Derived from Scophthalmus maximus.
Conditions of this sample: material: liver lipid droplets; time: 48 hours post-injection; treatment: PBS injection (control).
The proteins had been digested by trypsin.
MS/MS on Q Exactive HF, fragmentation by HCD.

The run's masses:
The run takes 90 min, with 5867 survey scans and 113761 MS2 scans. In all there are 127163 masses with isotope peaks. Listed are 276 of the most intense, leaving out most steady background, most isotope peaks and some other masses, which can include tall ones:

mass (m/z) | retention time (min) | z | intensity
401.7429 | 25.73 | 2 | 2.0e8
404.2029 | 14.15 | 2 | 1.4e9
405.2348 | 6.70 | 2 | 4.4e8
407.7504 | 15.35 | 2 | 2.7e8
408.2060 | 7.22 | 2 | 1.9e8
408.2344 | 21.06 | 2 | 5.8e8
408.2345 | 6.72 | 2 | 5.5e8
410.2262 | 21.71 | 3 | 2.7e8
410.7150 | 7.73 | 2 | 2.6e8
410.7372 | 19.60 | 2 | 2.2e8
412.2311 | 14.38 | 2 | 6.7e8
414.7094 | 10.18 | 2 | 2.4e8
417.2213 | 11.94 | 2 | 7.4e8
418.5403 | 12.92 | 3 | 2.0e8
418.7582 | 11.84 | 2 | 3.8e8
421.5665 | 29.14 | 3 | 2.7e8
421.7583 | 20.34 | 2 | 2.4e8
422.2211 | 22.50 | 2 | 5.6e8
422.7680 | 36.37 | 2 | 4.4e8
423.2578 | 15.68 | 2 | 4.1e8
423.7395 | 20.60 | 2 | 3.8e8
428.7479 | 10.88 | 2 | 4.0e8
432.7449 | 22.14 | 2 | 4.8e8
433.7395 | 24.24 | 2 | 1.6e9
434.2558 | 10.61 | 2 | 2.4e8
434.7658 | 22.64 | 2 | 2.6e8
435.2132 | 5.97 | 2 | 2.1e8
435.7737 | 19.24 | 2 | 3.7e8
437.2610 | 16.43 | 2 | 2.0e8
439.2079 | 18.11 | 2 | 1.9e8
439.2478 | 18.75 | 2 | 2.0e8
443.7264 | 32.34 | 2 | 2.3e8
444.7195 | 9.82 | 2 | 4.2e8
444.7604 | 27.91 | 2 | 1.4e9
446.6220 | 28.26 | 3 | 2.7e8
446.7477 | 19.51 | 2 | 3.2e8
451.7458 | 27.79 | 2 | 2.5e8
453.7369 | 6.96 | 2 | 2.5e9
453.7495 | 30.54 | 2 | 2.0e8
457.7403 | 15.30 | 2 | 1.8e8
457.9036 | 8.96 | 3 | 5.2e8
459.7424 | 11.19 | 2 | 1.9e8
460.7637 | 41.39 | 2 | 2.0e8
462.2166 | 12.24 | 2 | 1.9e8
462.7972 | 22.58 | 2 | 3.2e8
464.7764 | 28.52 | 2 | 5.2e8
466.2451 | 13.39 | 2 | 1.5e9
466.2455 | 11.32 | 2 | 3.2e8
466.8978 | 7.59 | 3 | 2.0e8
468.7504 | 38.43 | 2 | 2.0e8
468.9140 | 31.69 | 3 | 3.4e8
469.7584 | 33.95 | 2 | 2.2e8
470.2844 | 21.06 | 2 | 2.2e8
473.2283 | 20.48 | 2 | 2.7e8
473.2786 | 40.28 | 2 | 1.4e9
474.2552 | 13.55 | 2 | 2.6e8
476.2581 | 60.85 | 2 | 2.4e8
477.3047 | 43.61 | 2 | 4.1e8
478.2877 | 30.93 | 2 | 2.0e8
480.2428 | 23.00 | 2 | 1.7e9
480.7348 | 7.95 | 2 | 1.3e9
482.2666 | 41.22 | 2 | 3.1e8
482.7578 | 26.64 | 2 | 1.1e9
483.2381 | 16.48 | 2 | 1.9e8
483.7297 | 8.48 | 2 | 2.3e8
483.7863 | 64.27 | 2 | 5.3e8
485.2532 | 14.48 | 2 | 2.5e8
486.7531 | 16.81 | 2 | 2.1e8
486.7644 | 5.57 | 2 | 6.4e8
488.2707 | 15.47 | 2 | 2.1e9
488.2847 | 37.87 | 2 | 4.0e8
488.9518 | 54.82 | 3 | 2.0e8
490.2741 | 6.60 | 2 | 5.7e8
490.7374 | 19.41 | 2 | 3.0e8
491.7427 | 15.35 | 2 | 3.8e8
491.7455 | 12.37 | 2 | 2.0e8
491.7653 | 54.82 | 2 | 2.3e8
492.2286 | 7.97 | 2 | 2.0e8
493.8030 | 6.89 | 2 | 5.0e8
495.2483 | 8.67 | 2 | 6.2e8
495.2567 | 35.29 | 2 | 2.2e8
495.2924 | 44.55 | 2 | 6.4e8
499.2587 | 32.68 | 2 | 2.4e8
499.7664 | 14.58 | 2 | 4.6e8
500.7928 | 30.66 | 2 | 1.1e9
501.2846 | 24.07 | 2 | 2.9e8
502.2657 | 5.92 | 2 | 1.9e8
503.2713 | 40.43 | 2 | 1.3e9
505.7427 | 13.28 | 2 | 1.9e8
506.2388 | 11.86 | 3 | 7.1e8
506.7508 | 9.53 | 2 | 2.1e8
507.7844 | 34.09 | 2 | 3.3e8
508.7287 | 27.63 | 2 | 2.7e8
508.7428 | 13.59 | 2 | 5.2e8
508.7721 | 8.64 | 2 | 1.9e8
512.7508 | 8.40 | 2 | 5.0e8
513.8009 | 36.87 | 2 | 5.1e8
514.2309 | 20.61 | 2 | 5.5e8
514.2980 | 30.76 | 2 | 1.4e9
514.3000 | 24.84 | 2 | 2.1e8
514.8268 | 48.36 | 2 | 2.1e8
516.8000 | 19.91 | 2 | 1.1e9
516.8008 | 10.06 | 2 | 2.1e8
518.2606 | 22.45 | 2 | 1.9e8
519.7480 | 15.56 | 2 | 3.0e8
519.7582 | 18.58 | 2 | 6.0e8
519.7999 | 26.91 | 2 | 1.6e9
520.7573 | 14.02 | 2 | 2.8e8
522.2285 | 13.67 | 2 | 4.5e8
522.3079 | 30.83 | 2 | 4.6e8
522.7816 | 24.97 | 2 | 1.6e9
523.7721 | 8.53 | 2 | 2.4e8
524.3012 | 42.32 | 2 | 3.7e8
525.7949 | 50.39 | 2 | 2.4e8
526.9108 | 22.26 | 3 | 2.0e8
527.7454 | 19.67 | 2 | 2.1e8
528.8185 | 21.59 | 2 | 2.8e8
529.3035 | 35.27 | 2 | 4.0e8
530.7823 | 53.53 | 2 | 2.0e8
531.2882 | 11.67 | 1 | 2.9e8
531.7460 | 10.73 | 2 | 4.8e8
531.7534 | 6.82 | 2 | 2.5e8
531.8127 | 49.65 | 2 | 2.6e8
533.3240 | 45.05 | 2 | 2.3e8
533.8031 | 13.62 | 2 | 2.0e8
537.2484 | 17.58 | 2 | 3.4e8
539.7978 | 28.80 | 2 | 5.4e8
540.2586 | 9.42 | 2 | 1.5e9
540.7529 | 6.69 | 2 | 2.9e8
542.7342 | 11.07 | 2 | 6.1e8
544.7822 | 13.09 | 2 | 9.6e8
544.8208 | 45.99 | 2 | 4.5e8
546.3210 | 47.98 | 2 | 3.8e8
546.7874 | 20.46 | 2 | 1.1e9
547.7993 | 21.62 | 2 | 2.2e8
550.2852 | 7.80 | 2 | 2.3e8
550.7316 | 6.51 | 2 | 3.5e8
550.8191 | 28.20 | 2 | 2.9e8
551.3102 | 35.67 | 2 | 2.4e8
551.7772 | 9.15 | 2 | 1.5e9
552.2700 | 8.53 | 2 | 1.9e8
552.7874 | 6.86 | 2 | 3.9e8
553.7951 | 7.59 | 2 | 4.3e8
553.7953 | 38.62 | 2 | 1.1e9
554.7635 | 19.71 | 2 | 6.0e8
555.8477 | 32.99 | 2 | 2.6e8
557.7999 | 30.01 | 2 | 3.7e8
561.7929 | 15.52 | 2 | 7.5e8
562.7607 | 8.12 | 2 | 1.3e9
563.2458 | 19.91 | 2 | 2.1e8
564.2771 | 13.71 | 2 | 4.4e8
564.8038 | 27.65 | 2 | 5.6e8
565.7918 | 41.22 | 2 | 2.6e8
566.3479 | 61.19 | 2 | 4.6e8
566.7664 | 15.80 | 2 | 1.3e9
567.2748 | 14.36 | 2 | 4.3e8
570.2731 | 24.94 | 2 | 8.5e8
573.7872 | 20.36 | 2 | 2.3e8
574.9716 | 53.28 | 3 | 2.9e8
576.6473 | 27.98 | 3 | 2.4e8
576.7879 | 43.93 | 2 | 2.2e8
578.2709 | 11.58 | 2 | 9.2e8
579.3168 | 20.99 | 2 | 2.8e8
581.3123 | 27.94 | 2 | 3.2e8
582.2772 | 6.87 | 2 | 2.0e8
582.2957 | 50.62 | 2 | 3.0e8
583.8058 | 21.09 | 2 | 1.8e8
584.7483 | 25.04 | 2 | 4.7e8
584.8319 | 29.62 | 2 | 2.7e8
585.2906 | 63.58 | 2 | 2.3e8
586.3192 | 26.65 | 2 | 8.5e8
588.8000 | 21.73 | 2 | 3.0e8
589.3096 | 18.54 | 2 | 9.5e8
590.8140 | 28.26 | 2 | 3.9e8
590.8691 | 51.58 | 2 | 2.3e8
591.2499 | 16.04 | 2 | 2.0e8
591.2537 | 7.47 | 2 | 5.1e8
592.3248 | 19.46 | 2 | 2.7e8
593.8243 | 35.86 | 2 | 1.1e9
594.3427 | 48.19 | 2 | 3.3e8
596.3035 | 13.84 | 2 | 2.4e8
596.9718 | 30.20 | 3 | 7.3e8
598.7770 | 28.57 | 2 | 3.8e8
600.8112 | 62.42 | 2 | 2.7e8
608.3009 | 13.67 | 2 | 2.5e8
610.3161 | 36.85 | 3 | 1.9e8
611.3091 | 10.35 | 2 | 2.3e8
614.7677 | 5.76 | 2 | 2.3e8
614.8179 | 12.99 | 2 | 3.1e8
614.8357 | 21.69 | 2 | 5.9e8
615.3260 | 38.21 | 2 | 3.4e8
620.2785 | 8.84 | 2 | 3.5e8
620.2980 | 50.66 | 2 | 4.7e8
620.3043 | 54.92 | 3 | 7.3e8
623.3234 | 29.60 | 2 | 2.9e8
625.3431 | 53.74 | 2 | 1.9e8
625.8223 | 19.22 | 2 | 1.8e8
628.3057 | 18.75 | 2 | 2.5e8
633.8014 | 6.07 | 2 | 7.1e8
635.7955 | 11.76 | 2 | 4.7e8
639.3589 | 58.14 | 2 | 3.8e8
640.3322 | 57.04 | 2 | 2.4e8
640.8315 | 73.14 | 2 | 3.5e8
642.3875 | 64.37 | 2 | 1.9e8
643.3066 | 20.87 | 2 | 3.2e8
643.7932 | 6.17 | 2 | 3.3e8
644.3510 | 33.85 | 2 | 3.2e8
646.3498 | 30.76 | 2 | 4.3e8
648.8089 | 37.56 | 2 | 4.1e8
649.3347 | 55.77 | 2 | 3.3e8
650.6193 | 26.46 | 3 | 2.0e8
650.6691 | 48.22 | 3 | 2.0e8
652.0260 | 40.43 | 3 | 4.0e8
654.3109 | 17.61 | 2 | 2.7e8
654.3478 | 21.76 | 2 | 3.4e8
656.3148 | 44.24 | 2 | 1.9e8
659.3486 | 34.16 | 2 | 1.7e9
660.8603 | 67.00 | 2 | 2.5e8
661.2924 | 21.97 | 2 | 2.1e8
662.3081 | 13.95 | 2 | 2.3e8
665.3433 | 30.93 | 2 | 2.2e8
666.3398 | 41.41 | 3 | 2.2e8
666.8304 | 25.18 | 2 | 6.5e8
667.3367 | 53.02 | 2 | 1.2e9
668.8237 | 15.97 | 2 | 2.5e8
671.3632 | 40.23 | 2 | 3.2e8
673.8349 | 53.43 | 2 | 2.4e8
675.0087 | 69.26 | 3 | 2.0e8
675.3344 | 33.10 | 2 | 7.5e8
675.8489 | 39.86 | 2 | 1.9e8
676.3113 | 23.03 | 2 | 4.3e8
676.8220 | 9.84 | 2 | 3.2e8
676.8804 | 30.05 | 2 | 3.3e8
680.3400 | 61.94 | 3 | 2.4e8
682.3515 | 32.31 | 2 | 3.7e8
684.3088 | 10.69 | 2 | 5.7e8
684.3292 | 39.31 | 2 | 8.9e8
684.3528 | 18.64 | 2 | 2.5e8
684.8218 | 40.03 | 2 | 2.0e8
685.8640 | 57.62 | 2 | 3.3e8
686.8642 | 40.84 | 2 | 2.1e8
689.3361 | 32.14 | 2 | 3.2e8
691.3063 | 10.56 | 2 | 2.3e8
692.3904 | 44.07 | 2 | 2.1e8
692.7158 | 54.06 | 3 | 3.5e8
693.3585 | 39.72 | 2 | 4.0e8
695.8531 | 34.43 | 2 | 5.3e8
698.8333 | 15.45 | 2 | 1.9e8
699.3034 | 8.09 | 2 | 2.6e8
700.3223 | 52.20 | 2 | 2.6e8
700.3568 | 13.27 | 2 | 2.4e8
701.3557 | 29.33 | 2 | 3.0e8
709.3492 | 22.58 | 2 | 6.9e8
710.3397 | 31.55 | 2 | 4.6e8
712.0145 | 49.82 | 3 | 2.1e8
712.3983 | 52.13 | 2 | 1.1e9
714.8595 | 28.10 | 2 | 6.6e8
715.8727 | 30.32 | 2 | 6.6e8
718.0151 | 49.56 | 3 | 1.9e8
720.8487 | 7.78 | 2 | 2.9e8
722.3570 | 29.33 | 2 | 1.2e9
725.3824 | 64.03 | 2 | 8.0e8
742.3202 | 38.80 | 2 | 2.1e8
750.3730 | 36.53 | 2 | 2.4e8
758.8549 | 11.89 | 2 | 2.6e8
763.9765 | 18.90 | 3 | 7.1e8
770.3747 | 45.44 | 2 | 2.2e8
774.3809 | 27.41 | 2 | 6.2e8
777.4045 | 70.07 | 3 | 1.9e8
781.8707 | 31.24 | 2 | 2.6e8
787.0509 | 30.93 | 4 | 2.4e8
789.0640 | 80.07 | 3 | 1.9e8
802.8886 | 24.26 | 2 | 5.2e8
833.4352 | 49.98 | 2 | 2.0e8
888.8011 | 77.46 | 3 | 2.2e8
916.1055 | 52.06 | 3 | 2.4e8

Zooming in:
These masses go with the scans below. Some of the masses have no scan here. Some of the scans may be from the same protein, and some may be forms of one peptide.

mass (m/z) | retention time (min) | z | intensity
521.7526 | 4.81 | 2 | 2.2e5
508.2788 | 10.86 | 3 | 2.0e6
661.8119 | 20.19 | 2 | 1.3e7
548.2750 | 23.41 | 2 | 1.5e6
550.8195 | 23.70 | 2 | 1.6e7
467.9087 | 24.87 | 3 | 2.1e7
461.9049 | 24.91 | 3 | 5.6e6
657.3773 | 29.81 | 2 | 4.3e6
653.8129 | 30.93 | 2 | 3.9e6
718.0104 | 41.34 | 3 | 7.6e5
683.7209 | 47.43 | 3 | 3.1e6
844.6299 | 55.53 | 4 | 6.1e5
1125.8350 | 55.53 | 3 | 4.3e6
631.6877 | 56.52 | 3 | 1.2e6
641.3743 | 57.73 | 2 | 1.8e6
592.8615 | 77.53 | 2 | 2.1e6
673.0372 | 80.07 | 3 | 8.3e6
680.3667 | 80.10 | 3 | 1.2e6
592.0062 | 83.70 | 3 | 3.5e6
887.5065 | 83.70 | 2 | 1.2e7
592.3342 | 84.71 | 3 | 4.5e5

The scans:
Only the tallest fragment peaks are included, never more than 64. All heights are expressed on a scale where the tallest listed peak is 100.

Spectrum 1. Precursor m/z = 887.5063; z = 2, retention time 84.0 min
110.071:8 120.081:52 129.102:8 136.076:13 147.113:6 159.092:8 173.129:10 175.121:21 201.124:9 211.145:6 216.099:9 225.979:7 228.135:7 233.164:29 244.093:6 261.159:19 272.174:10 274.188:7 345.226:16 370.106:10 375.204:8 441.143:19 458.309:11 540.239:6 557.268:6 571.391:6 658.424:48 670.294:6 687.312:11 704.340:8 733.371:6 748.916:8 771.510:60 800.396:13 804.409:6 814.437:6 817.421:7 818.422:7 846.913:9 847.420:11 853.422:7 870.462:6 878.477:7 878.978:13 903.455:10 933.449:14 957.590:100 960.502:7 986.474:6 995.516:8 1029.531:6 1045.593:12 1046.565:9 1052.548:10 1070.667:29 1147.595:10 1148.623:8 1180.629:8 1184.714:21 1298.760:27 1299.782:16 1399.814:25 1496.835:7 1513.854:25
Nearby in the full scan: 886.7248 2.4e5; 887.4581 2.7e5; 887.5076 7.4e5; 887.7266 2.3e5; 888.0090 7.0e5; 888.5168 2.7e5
Peptide call: IFNTNNLWISLLAVR (firm)
From: UTP--glucose-1-phosphate uridylyltransferase (F2P81_009764, A0A6A4SYH2)
Annotated peaks: 957.590 (y8), 771.510 (y7), 120.081 (F immonium), 658.424 (y6), 233.164 (a2), 1070.667 (y9), 1298.760 (y11), 1399.814 (y12), 1513.854 (y13), 1184.714 (y10), 175.121 (y1), 261.159 (b2), 345.226 (y3), 800.396 (b7-NH3), 687.312 (b6-NH3), 458.309 (y4), 173.129 (internal-IS-CO), 216.099 (internal-NT), 201.124 (internal-IS), 375.204 (b3), 159.092 (W immonium), 704.340 (b6), 748.916 (y13-NH3^2), 274.188 (y2), 818.422 (b7 M+1), 817.421 (b7), 1496.835 (y13-NH3), 228.135 (internal-NL), 986.474 (b8-NH3), 571.391 (y5)

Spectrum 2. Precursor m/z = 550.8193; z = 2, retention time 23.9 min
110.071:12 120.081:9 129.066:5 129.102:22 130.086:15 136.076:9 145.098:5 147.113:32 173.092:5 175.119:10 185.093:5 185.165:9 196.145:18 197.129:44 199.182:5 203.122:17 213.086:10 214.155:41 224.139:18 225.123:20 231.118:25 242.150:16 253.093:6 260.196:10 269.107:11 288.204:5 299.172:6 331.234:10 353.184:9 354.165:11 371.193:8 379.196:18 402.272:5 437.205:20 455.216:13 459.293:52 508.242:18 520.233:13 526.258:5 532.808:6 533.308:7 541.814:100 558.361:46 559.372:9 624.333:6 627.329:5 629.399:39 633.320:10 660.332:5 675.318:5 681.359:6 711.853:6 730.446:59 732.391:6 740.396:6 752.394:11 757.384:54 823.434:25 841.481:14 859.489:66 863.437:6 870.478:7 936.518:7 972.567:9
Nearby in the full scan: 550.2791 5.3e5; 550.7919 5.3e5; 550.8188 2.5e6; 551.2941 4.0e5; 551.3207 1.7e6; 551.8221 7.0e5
Peptide call: QLETAVGAAIK (firm)
From: UTP--glucose-1-phosphate uridylyltransferase (F2P81_009764, A0A6A4SYH2)
Annotated peaks: 541.814 (precursor-H2O^2), 859.489 (y9), 730.446 (y8), 459.293 (y5), 558.361 (y6), 214.155 (a2), 629.399 (y7), 147.113 (y1), 823.434 (b9-H2O), 129.102 (y1-H2O), 225.123 (b2-NH3), 224.139 (b2-H2O), 242.150 (b2), 130.086 (y1-NH3), 841.481 (y9-H2O), 455.216 (b4-NH3), 752.394 (b8-H2O), 354.165 (b3-NH3), 260.196 (y2), 331.234 (y3), 972.567 (y10), 353.184 (b3-H2O), 371.193 (b3), 936.518 (b10-H2O), 681.359 (b7-H2O), 624.333 (b6-H2O), 299.172 (internal-AVGA), 402.272 (y4), 129.066 (internal-GA), 173.092 (internal-TA), 145.098 (internal-TA-CO)

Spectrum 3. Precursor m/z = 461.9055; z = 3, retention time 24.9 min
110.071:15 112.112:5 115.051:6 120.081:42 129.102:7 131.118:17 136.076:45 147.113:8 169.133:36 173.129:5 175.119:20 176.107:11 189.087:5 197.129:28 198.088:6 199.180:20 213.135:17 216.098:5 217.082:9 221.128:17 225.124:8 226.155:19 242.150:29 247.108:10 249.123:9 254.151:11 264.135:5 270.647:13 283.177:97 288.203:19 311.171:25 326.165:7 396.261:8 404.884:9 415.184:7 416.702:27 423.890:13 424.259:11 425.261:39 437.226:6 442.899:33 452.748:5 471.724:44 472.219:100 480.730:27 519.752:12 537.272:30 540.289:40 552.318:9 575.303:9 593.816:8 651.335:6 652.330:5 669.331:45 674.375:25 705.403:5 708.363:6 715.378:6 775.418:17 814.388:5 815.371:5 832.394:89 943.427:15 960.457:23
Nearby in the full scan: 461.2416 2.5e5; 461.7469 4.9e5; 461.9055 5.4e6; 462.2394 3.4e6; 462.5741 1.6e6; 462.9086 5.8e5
Peptide call: GGT[-18.0106]LIQYEDHLR (good)
From: UTP--glucose-1-phosphate uridylyltransferase (F2P81_009764, A0A6A4SYH2)
Annotated peaks: 472.219 (y7-NH3^2), 283.177 (a4), 832.394 (y6), 669.331 (y5), 136.076 (Y immonium), 471.724 (y7-H2O^2), 540.289 (y4), 425.261 (y3), 169.133 (internal-T[-18.0106]L-CO), 442.899 (y11^3), 537.272 (y8^2), 242.150 (internal-IQ), 197.129 (internal-T[-18.0106]L), 480.730 (y7^2), 416.702 (y6^2), 311.171 (b4), 960.457 (y7), 175.119 (y1), 288.203 (y2), 213.135 (y3^2), 943.427 (y7-NH3), 110.071 (H immonium), 270.647 (y4^2), 423.890 (y10^3), 424.259 (b5), 254.151 (internal-GT[-18.0106]L), 552.318 (b6), 593.816 (y9^2), 396.261 (a5), 326.165 (y5-H2O^2), 115.051 (b2), 198.088 (b3), 715.378 (b7), 815.371 (y6-NH3), 814.388 (y6-H2O)

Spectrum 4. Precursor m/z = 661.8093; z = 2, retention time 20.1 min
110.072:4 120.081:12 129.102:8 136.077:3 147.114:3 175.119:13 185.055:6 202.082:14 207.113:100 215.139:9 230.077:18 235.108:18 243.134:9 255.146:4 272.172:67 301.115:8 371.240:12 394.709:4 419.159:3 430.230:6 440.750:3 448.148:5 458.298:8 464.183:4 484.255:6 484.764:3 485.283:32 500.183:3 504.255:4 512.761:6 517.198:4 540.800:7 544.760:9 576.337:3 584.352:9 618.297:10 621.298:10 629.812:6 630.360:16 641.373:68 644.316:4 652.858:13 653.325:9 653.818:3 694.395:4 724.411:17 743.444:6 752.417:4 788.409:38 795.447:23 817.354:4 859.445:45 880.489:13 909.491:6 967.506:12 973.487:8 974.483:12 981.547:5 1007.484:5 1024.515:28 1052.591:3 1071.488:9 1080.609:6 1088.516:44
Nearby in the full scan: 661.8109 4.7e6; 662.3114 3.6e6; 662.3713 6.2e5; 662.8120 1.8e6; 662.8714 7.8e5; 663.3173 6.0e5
Peptide call: SFNN[+0.9840]AM[+15.9949]GVNVPR (fair) / SFN[+0.9840]NAM[+15.9949]GVNVPR (speculative)
From: UTP--glucose-1-phosphate uridylyltransferase (F2P81_009764, A0A6A4SYH2)
Annotated peaks, assuming the first: 207.113 (a2), 641.373 (y6), 272.172 (y2), 859.445 (y8), 1088.516 (y10), 788.409 (y7), 485.283 (y4), 1024.515 (y10-CH4SO), 795.447 (y8-CH4SO), 230.077 (internal-NN[+0.9840]), 235.108 (b2), 724.411 (y7-CH4SO), 202.082 (internal-NN[+0.9840]-CO), 175.119 (y1), 120.081 (F immonium), 371.240 (y3), 618.297 (y11^2), 584.352 (y5), 1071.488 (y10-NH3), 544.760 (y10^2), 301.115 (internal-NN[+0.9840]A), 512.761 (y10-CH4SO^2), 629.812 (precursor-CH4SO^2), 430.230 (y8^2), 448.148 (internal-NN[+0.9840]AM[+15.9949]), 394.709 (y7^2), 464.183 (b4), 255.146 (y2-NH3)

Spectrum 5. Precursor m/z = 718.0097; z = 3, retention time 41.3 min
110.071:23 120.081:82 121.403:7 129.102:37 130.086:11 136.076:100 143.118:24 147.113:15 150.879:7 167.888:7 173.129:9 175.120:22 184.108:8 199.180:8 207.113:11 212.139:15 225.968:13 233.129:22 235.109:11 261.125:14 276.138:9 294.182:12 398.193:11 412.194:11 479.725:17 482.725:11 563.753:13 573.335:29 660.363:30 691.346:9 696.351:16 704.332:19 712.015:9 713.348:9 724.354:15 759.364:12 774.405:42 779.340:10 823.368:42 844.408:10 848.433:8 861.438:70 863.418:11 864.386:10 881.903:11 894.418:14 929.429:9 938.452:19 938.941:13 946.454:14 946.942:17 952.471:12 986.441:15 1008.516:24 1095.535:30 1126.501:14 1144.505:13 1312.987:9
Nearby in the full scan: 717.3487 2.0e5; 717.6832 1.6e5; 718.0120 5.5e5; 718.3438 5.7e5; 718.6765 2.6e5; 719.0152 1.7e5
Peptide call: YPPGHGDVYASFSNSGLLDR (firm)
From: UTP--glucose-1-phosphate uridylyltransferase (F2P81_009764, A0A6A4SYH2)
Annotated peaks: 136.076 (Y immonium), 120.081 (F immonium), 861.438 (y8), 823.368 (b8), 774.405 (y7), 1095.535 (y10), 660.363 (y6), 573.335 (y5), 1008.516 (y9), 110.071 (H immonium), 175.120 (y1), 233.129 (a2), 986.441 (b9), 261.125 (b2), 1126.501 (b11-H2O), 946.454 (y18^2), 1144.505 (b11), 563.753 (b11-H2O^2), 235.109 (internal-YA), 207.113 (internal-YA-CO), 412.194 (b8^2), 844.408 (y8-NH3), 712.015 (precursor-H2O^3)

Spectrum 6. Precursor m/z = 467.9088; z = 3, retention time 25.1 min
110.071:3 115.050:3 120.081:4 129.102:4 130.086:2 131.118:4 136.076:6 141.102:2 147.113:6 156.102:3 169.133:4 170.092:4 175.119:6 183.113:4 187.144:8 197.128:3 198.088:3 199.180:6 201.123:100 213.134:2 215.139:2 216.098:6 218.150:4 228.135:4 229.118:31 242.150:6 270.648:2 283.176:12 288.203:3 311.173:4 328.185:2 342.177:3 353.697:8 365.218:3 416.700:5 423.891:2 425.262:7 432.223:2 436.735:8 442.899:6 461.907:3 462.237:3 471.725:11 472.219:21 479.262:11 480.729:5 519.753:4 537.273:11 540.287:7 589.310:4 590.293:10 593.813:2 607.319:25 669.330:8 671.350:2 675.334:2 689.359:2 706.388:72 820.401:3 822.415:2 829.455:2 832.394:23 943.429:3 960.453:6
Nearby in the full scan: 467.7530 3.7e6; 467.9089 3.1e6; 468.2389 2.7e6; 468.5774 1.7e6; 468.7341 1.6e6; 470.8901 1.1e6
Compared with scan 3, the neutral mass is about 18.01 Da heavier. Shared peaks include that scan's y4^2, y5, y6, y6^2, y7, y7^2, y8^2 and y9^2. Shifted by that mass: that scan's b3 to 216.098.
Peptide call: GGTLIQYEDHLR (firm)
From: UTP--glucose-1-phosphate uridylyltransferase (F2P81_009764, A0A6A4SYH2)
Annotated peaks: 832.394 (y6), 472.219 (y7-NH3^2), 471.725 (y7-H2O^2), 537.273 (y8^2), 669.330 (y5), 540.287 (y4), 425.262 (y3), 136.076 (Y immonium), 175.119 (y1), 960.453 (y7), 216.098 (b3), 416.700 (y6^2), 480.729 (y7^2), 311.173 (b4-H2O), 462.237 (precursor-NH3^3), 943.429 (y7-NH3), 110.071 (H immonium), 198.088 (b3-H2O), 288.203 (y2), 461.907 (precursor-H2O^3), 115.050 (b2), 593.813 (y9^2), 213.134 (y3^2), 270.648 (y4^2)
Further peaks fit a co-eluting peptide: DIVQNFAK (2+), giving 147.113 (y1), 218.150 (y2), 229.118 (b2), 328.185 (b3), 365.218 (y3), 479.262 (y4), 607.319 (y5), 706.388 (y6)

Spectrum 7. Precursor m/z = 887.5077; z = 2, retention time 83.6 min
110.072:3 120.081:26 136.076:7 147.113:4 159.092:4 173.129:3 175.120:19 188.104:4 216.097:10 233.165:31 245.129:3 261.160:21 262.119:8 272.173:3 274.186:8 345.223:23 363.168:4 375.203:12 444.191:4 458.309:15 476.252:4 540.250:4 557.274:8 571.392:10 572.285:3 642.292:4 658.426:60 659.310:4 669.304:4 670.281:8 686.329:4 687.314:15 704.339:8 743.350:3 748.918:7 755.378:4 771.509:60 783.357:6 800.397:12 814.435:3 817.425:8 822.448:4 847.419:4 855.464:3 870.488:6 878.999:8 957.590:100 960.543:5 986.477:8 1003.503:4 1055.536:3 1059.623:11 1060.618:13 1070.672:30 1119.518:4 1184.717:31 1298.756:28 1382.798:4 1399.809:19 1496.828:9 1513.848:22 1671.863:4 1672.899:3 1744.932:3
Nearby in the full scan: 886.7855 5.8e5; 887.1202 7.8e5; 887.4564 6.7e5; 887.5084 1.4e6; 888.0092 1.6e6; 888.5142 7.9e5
The same precursor as scan 1 and at about the same time. Shared peaks include that scan's y6, y7, y8, y9, y10, y11, y12 and y13.
Peptide call: IFNTNNLWISLLAVR (firm)
From: UTP--glucose-1-phosphate uridylyltransferase (F2P81_009764, A0A6A4SYH2)
Annotated peaks: 957.590 (y8), 771.509 (y7), 658.426 (y6), 1184.717 (y10), 233.165 (a2), 1070.672 (y9), 1298.756 (y11), 120.081 (F immonium), 345.223 (y3), 1513.848 (y13), 261.160 (b2), 1399.809 (y12), 175.120 (y1), 687.314 (b6-NH3), 458.309 (y4), 800.397 (b7-NH3), 375.203 (b3), 571.392 (y5), 216.097 (internal-NT), 1496.828 (y13-NH3), 986.477 (b8-NH3), 878.999 (precursor-NH3^2), 817.425 (b7), 704.339 (b6), 262.119 (internal-FN), 274.186 (y2), 748.918 (y13-NH3^2), 1003.503 (b8), 476.252 (b4), 188.104 (internal-NT-CO), 822.448 (y14-NH3^2), 363.168 (internal-FNT), 686.329 (b6-H2O), 159.092 (W immonium), 572.285 (b5-H2O)

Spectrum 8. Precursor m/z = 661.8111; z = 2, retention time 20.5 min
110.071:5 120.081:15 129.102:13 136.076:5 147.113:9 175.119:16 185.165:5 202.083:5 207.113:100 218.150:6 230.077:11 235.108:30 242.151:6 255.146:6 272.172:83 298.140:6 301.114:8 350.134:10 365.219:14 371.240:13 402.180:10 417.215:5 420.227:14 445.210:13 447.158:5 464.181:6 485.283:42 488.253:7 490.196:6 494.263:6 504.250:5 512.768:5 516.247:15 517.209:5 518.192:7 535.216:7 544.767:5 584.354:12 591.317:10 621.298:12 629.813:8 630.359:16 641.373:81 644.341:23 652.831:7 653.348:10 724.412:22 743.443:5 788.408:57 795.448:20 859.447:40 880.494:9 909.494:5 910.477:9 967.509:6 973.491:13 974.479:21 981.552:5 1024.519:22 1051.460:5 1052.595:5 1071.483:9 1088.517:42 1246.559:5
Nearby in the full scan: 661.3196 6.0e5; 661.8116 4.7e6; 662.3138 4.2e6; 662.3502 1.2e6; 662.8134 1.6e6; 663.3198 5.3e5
Peptide call: SFN[+0.9840]NAM[+15.9949]GVNVPR (good)
From: UTP--glucose-1-phosphate uridylyltransferase (F2P81_009764, A0A6A4SYH2)
Annotated peaks: 207.113 (a2), 272.172 (y2), 641.373 (y6), 788.408 (y7), 485.283 (y4), 1088.517 (y10), 859.447 (y8), 235.108 (b2), 724.412 (y7-CH4SO), 1024.519 (y10-CH4SO), 795.448 (y8-CH4SO), 175.119 (y1), 120.081 (F immonium), 371.240 (y3), 973.491 (y9), 584.354 (y5), 230.077 (internal-N[+0.9840]N), 350.134 (b3), 1071.483 (y10-NH3), 629.813 (precursor-CH4SO^2), 301.114 (internal-N[+0.9840]NA), 518.192 (b5-NH3), 535.216 (b5), 464.181 (b4), 255.146 (y2-NH3), 202.083 (internal-N[+0.9840]N-CO), 544.767 (y10^2), 909.494 (y9-CH4SO), 517.209 (b5-H2O), 1051.460 (b10)

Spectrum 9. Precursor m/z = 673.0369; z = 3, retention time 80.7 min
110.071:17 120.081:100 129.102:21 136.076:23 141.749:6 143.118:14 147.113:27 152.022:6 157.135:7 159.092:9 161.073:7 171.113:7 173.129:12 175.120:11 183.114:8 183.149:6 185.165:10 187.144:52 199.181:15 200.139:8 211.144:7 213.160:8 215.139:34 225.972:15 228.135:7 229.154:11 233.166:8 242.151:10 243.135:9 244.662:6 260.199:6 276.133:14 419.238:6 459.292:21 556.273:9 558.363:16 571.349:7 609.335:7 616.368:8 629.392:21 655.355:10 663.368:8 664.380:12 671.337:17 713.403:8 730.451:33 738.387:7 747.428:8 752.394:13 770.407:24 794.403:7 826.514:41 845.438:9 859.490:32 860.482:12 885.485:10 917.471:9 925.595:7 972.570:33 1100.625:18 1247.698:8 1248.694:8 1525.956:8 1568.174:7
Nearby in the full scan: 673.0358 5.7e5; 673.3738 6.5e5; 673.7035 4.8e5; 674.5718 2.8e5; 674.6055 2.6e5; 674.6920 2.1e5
Relative to scan 2, this peptide measures about 916.46 Da heavier. Shared peaks include that scan's y1, y2, y5, y6, y7, y8, y9 and y10. Shifted by that mass: scan 2's y3 to 1247.698 (y12 here).
Peptide call: TLDGGLNVFQLETAVGAAIK (firm)
From: UTP--glucose-1-phosphate uridylyltransferase (F2P81_009764, A0A6A4SYH2)
Annotated peaks: 120.081 (F immonium), 187.144 (a2), 215.139 (b2), 730.451 (y8), 972.570 (y10), 859.490 (y9), 147.113 (y1), 770.407 (b8), 629.392 (y7), 129.102 (y1-H2O), 459.292 (y5), 1100.625 (y11), 671.337 (b7), 558.363 (y6), 276.133 (internal-FQ), 143.118 (internal-GL-CO), 752.394 (b8-H2O), 242.151 (internal-QL), 917.471 (b9), 243.135 (internal-LE), 1248.694 (y12 M+1), 1247.698 (y12), 200.139 (internal-LN-CO), 171.113 (internal-GL), 228.135 (internal-LN), 260.199 (y2)

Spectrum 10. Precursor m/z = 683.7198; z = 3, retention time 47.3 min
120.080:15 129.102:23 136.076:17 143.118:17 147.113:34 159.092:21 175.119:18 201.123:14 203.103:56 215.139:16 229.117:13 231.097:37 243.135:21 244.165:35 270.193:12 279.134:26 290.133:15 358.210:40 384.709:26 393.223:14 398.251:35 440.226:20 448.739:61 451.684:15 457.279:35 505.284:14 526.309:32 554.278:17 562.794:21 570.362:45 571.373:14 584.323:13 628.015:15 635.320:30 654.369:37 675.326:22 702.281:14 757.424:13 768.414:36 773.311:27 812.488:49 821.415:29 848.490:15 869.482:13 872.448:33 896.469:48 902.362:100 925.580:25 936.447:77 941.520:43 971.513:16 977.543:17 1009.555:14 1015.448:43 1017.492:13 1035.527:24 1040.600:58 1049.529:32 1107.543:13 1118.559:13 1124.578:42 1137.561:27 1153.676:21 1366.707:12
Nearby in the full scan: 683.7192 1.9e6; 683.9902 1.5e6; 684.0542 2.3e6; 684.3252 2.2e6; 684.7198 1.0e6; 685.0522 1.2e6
Peptide call: RLQQQNQLDLEIIVNPK (firm)
From: UTP--glucose-1-phosphate uridylyltransferase (F2P81_009764, A0A6A4SYH2)
Annotated peaks: 448.739 (b7^2), 1040.600 (y9), 812.488 (y7), 896.469 (b7), 570.362 (y5), 1124.578 (b9), 358.210 (y3), 654.369 (b5), 768.414 (b6), 457.279 (y4), 244.165 (y2), 398.251 (b3), 147.113 (y1), 526.309 (b4), 384.709 (b6^2), 925.580 (y8), 129.102 (y1-H2O), 1153.676 (y10), 562.794 (b9^2), 243.135 (internal-LE), 440.226 (b7-NH3^2), 554.278 (b9-NH3^2), 215.139 (internal-LE-CO), 1009.555 (b8), 201.123 (internal-LD-CO), 505.284 (b8^2), 229.117 (internal-LD), 1366.707 (b11), 270.193 (b2)

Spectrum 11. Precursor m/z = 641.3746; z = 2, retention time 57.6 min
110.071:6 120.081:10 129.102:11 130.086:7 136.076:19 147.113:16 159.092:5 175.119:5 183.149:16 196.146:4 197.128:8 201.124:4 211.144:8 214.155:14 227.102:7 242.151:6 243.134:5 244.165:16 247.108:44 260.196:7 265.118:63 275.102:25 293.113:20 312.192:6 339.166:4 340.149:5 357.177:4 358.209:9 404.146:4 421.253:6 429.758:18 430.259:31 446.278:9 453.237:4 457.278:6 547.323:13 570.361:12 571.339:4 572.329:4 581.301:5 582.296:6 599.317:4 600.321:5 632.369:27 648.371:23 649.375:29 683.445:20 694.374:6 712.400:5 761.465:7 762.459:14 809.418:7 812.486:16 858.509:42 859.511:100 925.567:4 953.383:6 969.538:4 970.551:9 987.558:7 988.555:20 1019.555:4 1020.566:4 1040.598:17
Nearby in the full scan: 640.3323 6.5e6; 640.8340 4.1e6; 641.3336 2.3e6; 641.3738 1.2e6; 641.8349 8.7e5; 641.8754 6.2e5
Against scan 10, this peptide measures about 767.40 Da lighter. Shared peaks include that scan's y1, y2, y3, y4, y5, y7, y8 and y9. Moved by the same mass: that scan's b8 to 242.151 (b2 here), b9 to 357.177 (b3 here).
Peptide call: QLDLEIIVNPK (firm)
From: UTP--glucose-1-phosphate uridylyltransferase (F2P81_009764, A0A6A4SYH2)
Annotated peaks: 632.369 (precursor-H2O^2), 683.445 (y6), 1040.598 (y9), 244.165 (y2), 147.113 (y1), 812.486 (y7), 214.155 (a2), 570.361 (y5), 129.102 (y1-H2O), 358.209 (y3), 130.086 (y1-NH3), 242.151 (b2), 694.374 (b6-H2O), 457.278 (y4), 340.149 (b3-NH3), 339.166 (b3-H2O), 1020.566 (b9-H2O), 453.237 (b4-NH3), 357.177 (b3), 925.567 (y8)

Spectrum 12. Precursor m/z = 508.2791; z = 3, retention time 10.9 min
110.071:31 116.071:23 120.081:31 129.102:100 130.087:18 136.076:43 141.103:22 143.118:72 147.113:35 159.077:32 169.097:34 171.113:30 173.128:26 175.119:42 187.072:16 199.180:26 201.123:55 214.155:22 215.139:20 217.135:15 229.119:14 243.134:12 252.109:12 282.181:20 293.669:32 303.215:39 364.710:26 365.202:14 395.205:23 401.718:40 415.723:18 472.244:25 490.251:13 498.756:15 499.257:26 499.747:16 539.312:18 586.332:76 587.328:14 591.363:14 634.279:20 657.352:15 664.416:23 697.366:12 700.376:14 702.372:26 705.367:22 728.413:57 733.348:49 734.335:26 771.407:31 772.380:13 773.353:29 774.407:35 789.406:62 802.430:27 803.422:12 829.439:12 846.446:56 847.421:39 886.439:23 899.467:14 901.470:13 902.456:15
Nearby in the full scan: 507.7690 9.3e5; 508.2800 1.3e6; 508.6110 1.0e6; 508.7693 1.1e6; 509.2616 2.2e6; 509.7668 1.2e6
Peptide call: ILNHLMSQPADKR (fair)
From: UTP--glucose-1-phosphate uridylyltransferase (F2P81_009764, A0A6A4SYH2), if the peptide is right
Annotated peaks: 586.332 (y5), 175.119 (y1), 303.215 (y2), 293.669 (y5^2), 110.071 (H immonium), 199.180 (a2), 705.367 (y12^2), 591.363 (b5), 697.366 (y6-NH3)

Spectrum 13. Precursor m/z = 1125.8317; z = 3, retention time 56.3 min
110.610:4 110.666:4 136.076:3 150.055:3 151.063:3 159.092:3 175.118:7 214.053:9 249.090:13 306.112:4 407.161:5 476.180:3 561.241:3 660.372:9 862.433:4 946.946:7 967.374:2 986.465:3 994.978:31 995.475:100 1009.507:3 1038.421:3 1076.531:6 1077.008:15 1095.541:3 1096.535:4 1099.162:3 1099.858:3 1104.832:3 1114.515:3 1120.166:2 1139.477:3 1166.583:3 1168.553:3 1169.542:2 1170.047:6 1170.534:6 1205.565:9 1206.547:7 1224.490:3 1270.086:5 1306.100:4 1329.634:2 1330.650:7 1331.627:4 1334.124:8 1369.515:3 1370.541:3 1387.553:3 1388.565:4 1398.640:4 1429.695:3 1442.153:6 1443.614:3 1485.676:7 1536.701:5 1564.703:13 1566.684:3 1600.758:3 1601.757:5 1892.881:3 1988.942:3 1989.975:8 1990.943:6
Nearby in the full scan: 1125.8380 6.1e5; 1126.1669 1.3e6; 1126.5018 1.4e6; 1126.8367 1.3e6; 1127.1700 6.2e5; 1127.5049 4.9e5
Relative to scan 5, this peptide measures about 1223.47 Da heavier. The peaks in common include that scan's y1, y6 and y10.
Peptide call: TM[+15.9949]GTSSEGAEAWYPPGHGDVYASFSNSGLLDR (good)
From: UTP--glucose-1-phosphate uridylyltransferase (F2P81_009764, A0A6A4SYH2)
Annotated peaks: 994.978 (y19^2), 249.090 (b2), 660.372 (y6), 175.118 (y1), 1170.047 (y21^2 M+1), 407.161 (b4), 1601.757 (y15 M+1), 306.112 (b3), 1388.565 (b13 M+1), 1387.553 (b13), 136.076 (Y immonium), 1038.421 (b11), 1369.515 (b13-H2O), 1224.490 (b12), 561.241 (internal-PPGHGD), 1166.583 (y11), 1600.758 (y15), 986.465 (y19-NH3^2), 1988.942 (y19), 1095.541 (y10), 159.092 (W immonium), 476.180 (b5-H2O), 1329.634 (y12), 967.374 (b10), 1169.542 (y21^2), 1120.166 (precursor-NH3^3)

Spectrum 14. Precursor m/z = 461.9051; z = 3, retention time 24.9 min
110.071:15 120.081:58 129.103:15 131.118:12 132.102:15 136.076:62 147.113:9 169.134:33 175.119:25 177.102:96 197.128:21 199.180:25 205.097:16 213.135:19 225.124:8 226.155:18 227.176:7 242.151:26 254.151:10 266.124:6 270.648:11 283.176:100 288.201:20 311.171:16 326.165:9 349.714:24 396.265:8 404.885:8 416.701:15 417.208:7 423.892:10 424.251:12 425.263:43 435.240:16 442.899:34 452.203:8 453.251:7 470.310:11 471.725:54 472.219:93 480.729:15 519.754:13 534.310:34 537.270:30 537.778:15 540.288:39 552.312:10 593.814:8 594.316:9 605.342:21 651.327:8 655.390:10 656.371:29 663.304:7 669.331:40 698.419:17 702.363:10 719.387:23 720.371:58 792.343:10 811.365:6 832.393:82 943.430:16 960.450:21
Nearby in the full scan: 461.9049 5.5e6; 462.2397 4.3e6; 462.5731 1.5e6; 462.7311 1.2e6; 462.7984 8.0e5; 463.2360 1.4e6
Same precursor as scan 3 and at about the same time. The peaks in common include that scan's y6, y6^2, y7, y7^2, y8^2, y9^2, y10^3 and y11^3.
Peptide call: GGT[-18.0106]LIQYEDHLR (good)
From: UTP--glucose-1-phosphate uridylyltransferase (F2P81_009764, A0A6A4SYH2)
Annotated peaks: 283.176 (a4), 472.219 (y7-NH3^2), 832.393 (y6), 136.076 (Y immonium), 471.725 (y7-H2O^2), 425.263 (y3), 669.331 (y5), 540.288 (y4), 442.899 (y11^3), 169.134 (internal-T[-18.0106]L-CO), 537.270 (y8^2), 242.151 (internal-IQ), 175.119 (y1), 199.180 (internal-LI-CO), 960.450 (y7), 197.128 (internal-T[-18.0106]L), 288.201 (y2), 213.135 (y3^2), 943.430 (y7-NH3), 311.171 (b4), 480.729 (y7^2), 110.071 (H immonium), 416.701 (y6^2), 424.251 (b5), 270.648 (y4^2), 254.151 (internal-GT[-18.0106]L), 423.892 (y10^3), 552.312 (b6), 594.316 (y9^2 M+1), 326.165 (y5-H2O^2), 593.814 (y9^2), 651.327 (y5-H2O), 227.176 (internal-LI)

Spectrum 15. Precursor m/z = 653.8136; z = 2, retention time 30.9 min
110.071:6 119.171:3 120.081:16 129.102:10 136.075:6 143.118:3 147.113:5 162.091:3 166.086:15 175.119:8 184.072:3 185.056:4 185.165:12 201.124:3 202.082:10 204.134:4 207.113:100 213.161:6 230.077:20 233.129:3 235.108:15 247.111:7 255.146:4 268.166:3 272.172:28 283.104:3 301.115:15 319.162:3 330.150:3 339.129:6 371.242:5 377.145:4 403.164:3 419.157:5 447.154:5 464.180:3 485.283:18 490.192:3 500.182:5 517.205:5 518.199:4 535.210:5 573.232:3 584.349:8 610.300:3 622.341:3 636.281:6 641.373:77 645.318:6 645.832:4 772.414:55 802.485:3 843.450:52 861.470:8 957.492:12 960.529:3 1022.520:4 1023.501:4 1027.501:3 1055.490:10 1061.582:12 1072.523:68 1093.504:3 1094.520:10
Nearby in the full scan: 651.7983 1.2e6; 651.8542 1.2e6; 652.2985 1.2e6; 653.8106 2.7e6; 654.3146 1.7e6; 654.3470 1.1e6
Compared with scan 8, the neutral mass is about 16.00 Da lighter. Recurring here: scan 8's b4, b5, y1, y2, y3, y4, y5 and y6. Shifted by that mass: that scan's y7 to 772.414, y8 to 843.450, y9 to 957.492, y10 to 1072.523.
Peptide call: SFN[+0.9840]NAMGVNVPR (good)
From: UTP--glucose-1-phosphate uridylyltransferase (F2P81_009764, A0A6A4SYH2)
Annotated peaks: 207.113 (a2), 641.373 (y6), 1072.523 (y10), 772.414 (y7), 843.450 (y8), 272.172 (y2), 230.077 (internal-N[+0.9840]N), 485.283 (y4), 120.081 (F immonium), 301.115 (internal-N[+0.9840]NA), 235.108 (b2), 957.492 (y9), 1055.490 (y10-NH3), 202.082 (internal-N[+0.9840]N-CO), 584.349 (y5), 175.119 (y1), 371.242 (y3), 535.210 (b5), 517.205 (b5-H2O), 447.154 (b4-NH3), 377.145 (internal-FN[+0.9840]N), 255.146 (y2-NH3), 464.180 (b4), 610.300 (y11^2)

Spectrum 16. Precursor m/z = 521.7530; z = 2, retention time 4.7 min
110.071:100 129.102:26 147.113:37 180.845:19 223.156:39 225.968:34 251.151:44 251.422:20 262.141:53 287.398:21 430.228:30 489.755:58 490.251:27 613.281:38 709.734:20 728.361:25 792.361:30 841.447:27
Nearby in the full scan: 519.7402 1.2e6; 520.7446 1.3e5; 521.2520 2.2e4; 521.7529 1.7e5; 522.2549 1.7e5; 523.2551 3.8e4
Peptide call: HLM[+15.9949]SQPADK (firm)
From: UTP--glucose-1-phosphate uridylyltransferase (F2P81_009764, A0A6A4SYH2)
Annotated peaks: 110.071 (H immonium), 489.755 (precursor-CH4SO^2), 262.141 (y2), 251.151 (b2), 223.156 (a2), 613.281 (b5), 147.113 (y1), 792.361 (y7), 430.228 (y4), 841.447 (y8-CH4SO), 129.102 (y1-H2O), 728.361 (y7-CH4SO)

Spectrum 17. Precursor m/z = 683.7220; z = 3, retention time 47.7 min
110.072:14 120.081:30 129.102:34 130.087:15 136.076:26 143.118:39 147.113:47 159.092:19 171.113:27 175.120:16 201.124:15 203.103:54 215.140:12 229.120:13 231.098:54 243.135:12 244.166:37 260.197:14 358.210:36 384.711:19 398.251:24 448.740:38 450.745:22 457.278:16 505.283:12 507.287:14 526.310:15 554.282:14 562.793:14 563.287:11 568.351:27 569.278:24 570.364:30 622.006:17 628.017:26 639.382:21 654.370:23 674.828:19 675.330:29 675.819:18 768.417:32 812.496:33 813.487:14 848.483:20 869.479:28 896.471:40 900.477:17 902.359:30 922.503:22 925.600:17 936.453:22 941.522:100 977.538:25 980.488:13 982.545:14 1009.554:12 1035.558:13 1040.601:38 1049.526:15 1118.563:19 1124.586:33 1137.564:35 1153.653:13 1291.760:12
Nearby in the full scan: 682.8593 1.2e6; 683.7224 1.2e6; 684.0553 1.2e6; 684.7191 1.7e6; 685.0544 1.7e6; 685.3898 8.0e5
Same precursor as scan 10 and at about the same time. Recurring here: scan 10's b9^2, y1, y2, y3, y4, y5, y7 and y9.
Peptide call: RLQQQNQLDLEIIVNPK (firm)
From: UTP--glucose-1-phosphate uridylyltransferase (F2P81_009764, A0A6A4SYH2)
Annotated peaks: 147.113 (y1), 896.471 (b7), 448.740 (b7^2), 1040.601 (y9), 244.166 (y2), 358.210 (y3), 129.102 (y1-H2O), 812.496 (y7), 1124.586 (b9), 768.417 (b6), 570.364 (y5), 398.251 (b3), 654.370 (b5), 384.711 (b6^2), 457.278 (y4), 526.310 (b4), 130.087 (y1-NH3), 554.282 (b9-NH3^2), 562.793 (b9^2), 1009.554 (b8), 505.283 (b8^2)

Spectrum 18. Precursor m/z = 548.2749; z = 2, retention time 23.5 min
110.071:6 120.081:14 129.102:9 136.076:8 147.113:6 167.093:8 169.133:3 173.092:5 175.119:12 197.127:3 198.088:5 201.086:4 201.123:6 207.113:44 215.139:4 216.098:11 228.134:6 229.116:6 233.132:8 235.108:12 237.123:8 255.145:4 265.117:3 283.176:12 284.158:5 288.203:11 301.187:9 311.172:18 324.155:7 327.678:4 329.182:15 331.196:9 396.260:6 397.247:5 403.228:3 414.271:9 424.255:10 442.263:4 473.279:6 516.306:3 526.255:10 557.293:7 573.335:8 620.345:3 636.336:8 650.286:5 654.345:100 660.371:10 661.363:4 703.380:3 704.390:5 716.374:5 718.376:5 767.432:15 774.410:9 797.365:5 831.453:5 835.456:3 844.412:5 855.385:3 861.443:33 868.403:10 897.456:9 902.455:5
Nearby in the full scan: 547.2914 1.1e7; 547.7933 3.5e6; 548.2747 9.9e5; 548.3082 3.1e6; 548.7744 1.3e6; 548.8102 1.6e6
Against scan 5, this peptide measures about 1056.47 Da lighter. Recurring here: that scan's y1, y5, y6, y7 and y8.
Peptide call: SFSNSGLLDR (firm)
From: UTP--glucose-1-phosphate uridylyltransferase (F2P81_009764, A0A6A4SYH2)
Annotated peaks: 207.113 (a2), 861.443 (y8), 120.081 (F immonium), 175.119 (y1), 235.108 (b2), 660.371 (y6), 774.410 (y7), 573.335 (y5), 844.412 (y8-NH3), 403.228 (y3)

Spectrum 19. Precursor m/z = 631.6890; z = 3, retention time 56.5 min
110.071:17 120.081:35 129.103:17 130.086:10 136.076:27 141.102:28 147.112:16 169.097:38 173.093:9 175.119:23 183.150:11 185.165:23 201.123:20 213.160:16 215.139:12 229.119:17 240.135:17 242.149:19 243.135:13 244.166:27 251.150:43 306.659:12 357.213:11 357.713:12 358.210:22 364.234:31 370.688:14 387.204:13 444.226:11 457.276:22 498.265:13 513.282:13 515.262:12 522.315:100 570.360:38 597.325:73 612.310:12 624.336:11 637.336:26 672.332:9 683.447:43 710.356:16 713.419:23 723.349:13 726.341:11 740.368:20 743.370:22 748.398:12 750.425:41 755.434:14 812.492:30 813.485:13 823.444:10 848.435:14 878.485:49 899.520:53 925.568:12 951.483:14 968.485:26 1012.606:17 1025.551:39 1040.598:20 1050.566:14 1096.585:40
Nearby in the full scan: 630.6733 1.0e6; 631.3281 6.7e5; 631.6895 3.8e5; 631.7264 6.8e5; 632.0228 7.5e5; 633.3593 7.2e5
Against scan 10, the neutral mass is about 156.09 Da lighter. Recurring here: that scan's y1, y2, y3, y4, y5, y7, y8 and y9. Shifted by that mass: that scan's b5 to 498.265 (b4 here), b6 to 612.310 (b5 here), b7 to 740.368 (b6 here), b9 to 968.485 (b8 here).
Peptide call: LQQQNQLDLEIIVNPK (firm)
From: UTP--glucose-1-phosphate uridylyltransferase (F2P81_009764, A0A6A4SYH2)
Annotated peaks: 683.447 (y6), 570.360 (y5), 812.492 (y7), 244.166 (y2), 968.485 (b8), 457.276 (y4), 358.210 (y3), 740.368 (b6), 1040.598 (y9), 242.149 (b2), 129.103 (y1-H2O), 147.112 (y1), 498.265 (b4), 723.349 (b6-NH3), 612.310 (b5), 925.568 (y8), 130.086 (y1-NH3)

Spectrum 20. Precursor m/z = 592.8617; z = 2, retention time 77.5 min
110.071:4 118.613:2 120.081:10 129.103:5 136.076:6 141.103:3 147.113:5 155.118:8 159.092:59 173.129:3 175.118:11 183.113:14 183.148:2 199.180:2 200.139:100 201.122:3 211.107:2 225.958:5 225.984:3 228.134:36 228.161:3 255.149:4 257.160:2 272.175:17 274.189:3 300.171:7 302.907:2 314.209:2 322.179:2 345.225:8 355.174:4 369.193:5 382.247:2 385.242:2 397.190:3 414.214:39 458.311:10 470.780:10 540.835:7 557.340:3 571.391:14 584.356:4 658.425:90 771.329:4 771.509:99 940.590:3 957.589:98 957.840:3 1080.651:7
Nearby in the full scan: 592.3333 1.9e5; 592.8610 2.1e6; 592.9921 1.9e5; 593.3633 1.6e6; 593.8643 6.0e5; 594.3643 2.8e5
Against scan 1, this peptide measures about 589.29 Da lighter. Shared peaks include that scan's y1, y2, y3, y4, y5, y6, y7 and y8. Moved by the same mass: that scan's b7 to 228.134 (b2 here).
Peptide call: NLWISLLAVR (firm)
From: UTP--glucose-1-phosphate uridylyltransferase (F2P81_009764, A0A6A4SYH2)
Annotated peaks: 200.139 (a2), 771.509 (y7), 957.589 (y8), 658.425 (y6), 159.092 (W immonium), 414.214 (b3), 228.134 (b2), 272.175 (internal-LW-CO), 183.113 (internal-IS-H2O), 571.391 (y5), 175.118 (y1), 458.311 (y4), 470.780 (y8-NH3^2), 345.225 (y3), 300.171 (internal-LW), 397.190 (b3-NH3), 201.122 (internal-IS), 274.189 (y2), 173.129 (internal-IS-CO), 385.242 (internal-SLLA), 314.209 (internal-ISL), 257.160 (y2-NH3), 211.107 (b2-NH3)

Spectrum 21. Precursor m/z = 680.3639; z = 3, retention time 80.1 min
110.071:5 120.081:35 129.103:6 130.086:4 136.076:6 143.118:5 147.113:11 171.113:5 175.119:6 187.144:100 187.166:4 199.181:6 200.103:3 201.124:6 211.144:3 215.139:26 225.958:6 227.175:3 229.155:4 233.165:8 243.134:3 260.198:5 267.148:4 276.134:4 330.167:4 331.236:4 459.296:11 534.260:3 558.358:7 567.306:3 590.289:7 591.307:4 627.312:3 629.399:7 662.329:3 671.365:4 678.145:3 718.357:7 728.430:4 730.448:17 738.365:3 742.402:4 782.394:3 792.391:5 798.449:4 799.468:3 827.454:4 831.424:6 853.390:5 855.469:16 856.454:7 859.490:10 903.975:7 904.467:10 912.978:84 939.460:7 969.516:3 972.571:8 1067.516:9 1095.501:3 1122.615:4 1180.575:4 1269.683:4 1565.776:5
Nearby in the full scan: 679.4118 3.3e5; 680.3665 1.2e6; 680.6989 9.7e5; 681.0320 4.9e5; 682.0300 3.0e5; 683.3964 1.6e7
Peptide call: no reliable match

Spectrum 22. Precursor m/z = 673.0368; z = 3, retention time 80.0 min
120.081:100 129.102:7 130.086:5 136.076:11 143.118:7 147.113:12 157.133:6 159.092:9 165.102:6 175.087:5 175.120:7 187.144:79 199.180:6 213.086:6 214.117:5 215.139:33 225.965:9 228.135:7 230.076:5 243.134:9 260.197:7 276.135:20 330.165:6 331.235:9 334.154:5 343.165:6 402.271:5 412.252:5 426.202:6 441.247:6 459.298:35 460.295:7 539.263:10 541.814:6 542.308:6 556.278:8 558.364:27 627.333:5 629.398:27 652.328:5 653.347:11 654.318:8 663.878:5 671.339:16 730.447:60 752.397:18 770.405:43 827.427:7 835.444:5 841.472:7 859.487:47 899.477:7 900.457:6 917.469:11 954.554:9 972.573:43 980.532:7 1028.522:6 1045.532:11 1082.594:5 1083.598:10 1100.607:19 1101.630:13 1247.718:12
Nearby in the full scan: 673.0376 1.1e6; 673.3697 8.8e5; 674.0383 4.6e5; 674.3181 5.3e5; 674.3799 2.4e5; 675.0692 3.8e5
The same precursor as scan 9. Recurring here: scan 9's y1, y2, y5, y6, y7, y8, y9 and y10.
Peptide call: TLDGGLNVFQLETAVGAAIK (firm)
From: UTP--glucose-1-phosphate uridylyltransferase (F2P81_009764, A0A6A4SYH2)
Annotated peaks: 120.081 (F immonium), 187.144 (a2), 730.447 (y8), 859.487 (y9), 972.573 (y10), 770.405 (b8), 459.298 (y5), 215.139 (b2), 629.398 (y7), 558.364 (y6), 276.135 (internal-FQ), 752.397 (b8-H2O), 671.339 (b7), 147.113 (y1), 1045.532 (b10), 917.469 (b9), 1083.598 (y11-NH3), 331.235 (y3), 954.554 (y10-H2O), 243.134 (internal-LE), 841.472 (y9-H2O), 260.197 (y2), 129.102 (y1-H2O), 228.135 (internal-LN), 426.202 (b5-H2O), 541.814 (y11-H2O^2), 542.308 (y11-NH3^2), 330.165 (b3), 130.086 (y1-NH3), 402.271 (y4), 214.117 (internal-NV), 230.076 (internal-DGG)

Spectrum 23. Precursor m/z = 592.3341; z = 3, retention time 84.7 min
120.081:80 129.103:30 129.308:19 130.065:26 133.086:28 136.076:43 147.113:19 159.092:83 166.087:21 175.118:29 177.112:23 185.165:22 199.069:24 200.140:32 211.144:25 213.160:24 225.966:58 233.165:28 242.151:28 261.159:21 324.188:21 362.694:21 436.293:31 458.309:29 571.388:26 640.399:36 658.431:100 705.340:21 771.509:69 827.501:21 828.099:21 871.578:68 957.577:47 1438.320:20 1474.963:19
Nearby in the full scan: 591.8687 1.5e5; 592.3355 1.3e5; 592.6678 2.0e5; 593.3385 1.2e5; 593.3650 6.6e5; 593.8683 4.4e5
Peptide call: IFNTN[+0.9840]NLWISLLAVR (speculative) / IFN[+0.9840]TNNLWISLLAVR (speculative) / IFNTNN[+0.9840]LWISLLAVR (speculative)
From: UTP--glucose-1-phosphate uridylyltransferase (F2P81_009764, A0A6A4SYH2)
Annotated peaks, assuming the first: 658.431 (y6), 159.092 (W immonium), 120.081 (F immonium), 771.509 (y7), 957.577 (y8), 175.118 (y1), 458.309 (y4), 233.165 (a2), 571.388 (y5), 261.159 (b2)

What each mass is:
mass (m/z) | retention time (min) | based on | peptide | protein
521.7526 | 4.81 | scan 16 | HLM[+15.9949]SQPADK | UTP--glucose-1-phosphate uridylyltransferase (A0A6A4SYH2)
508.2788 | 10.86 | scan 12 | ILNHLMSQPADKR (uncertain) | UTP--glucose-1-phosphate uridylyltransferase (A0A6A4SYH2), if the peptide is right
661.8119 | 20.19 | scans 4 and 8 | SFN[+0.9840]NAM[+15.9949]GVNVPR | UTP--glucose-1-phosphate uridylyltransferase (A0A6A4SYH2)
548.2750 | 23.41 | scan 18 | SFSNSGLLDR | UTP--glucose-1-phosphate uridylyltransferase (A0A6A4SYH2)
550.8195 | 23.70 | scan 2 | QLETAVGAAIK | UTP--glucose-1-phosphate uridylyltransferase (A0A6A4SYH2)
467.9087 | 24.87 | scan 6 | GGTLIQYEDHLR | UTP--glucose-1-phosphate uridylyltransferase (A0A6A4SYH2)
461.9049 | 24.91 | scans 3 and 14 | GGT[-18.0106]LIQYEDHLR | UTP--glucose-1-phosphate uridylyltransferase (A0A6A4SYH2)
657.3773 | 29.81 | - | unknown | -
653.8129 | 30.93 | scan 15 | SFN[+0.9840]NAMGVNVPR | UTP--glucose-1-phosphate uridylyltransferase (A0A6A4SYH2)
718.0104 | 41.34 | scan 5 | YPPGHGDVYASFSNSGLLDR | UTP--glucose-1-phosphate uridylyltransferase (A0A6A4SYH2)
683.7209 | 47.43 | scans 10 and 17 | RLQQQNQLDLEIIVNPK | UTP--glucose-1-phosphate uridylyltransferase (A0A6A4SYH2)
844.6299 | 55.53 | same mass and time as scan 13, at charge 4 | TM[+15.9949]GTSSEGAEAWYPPGHGDVYASFSNSGLLDR | UTP--glucose-1-phosphate uridylyltransferase (A0A6A4SYH2)
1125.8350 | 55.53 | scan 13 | TM[+15.9949]GTSSEGAEAWYPPGHGDVYASFSNSGLLDR | UTP--glucose-1-phosphate uridylyltransferase (A0A6A4SYH2)
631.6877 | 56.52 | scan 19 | LQQQNQLDLEIIVNPK | UTP--glucose-1-phosphate uridylyltransferase (A0A6A4SYH2)
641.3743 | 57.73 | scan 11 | QLDLEIIVNPK | UTP--glucose-1-phosphate uridylyltransferase (A0A6A4SYH2)
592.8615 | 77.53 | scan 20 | NLWISLLAVR | UTP--glucose-1-phosphate uridylyltransferase (A0A6A4SYH2)
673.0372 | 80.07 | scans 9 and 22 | TLDGGLNVFQLETAVGAAIK | UTP--glucose-1-phosphate uridylyltransferase (A0A6A4SYH2)
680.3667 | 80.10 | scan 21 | unknown | -
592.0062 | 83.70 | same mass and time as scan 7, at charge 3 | IFNTNNLWISLLAVR | UTP--glucose-1-phosphate uridylyltransferase (A0A6A4SYH2)
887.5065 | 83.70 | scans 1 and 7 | IFNTNNLWISLLAVR | UTP--glucose-1-phosphate uridylyltransferase (A0A6A4SYH2)
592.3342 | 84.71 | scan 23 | IFNTN[+0.9840]NLWISLLAVR (uncertain) | UTP--glucose-1-phosphate uridylyltransferase (A0A6A4SYH2)

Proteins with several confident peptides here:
- Scans 1, 2, 3, 4, 5, 6, 7, 8, 9, 10, 11, 13, 14, 15, 16, 17, 18, 19, 20, 22 and 23: 13 peptides of UTP--glucose-1-phosphate uridylyltransferase (F2P81_009764, A0A6A4SYH2). These scans cover residues 276-307, 335-343, 361-372 and 395-458 of its 577 residues. Scan 12 may belong here too.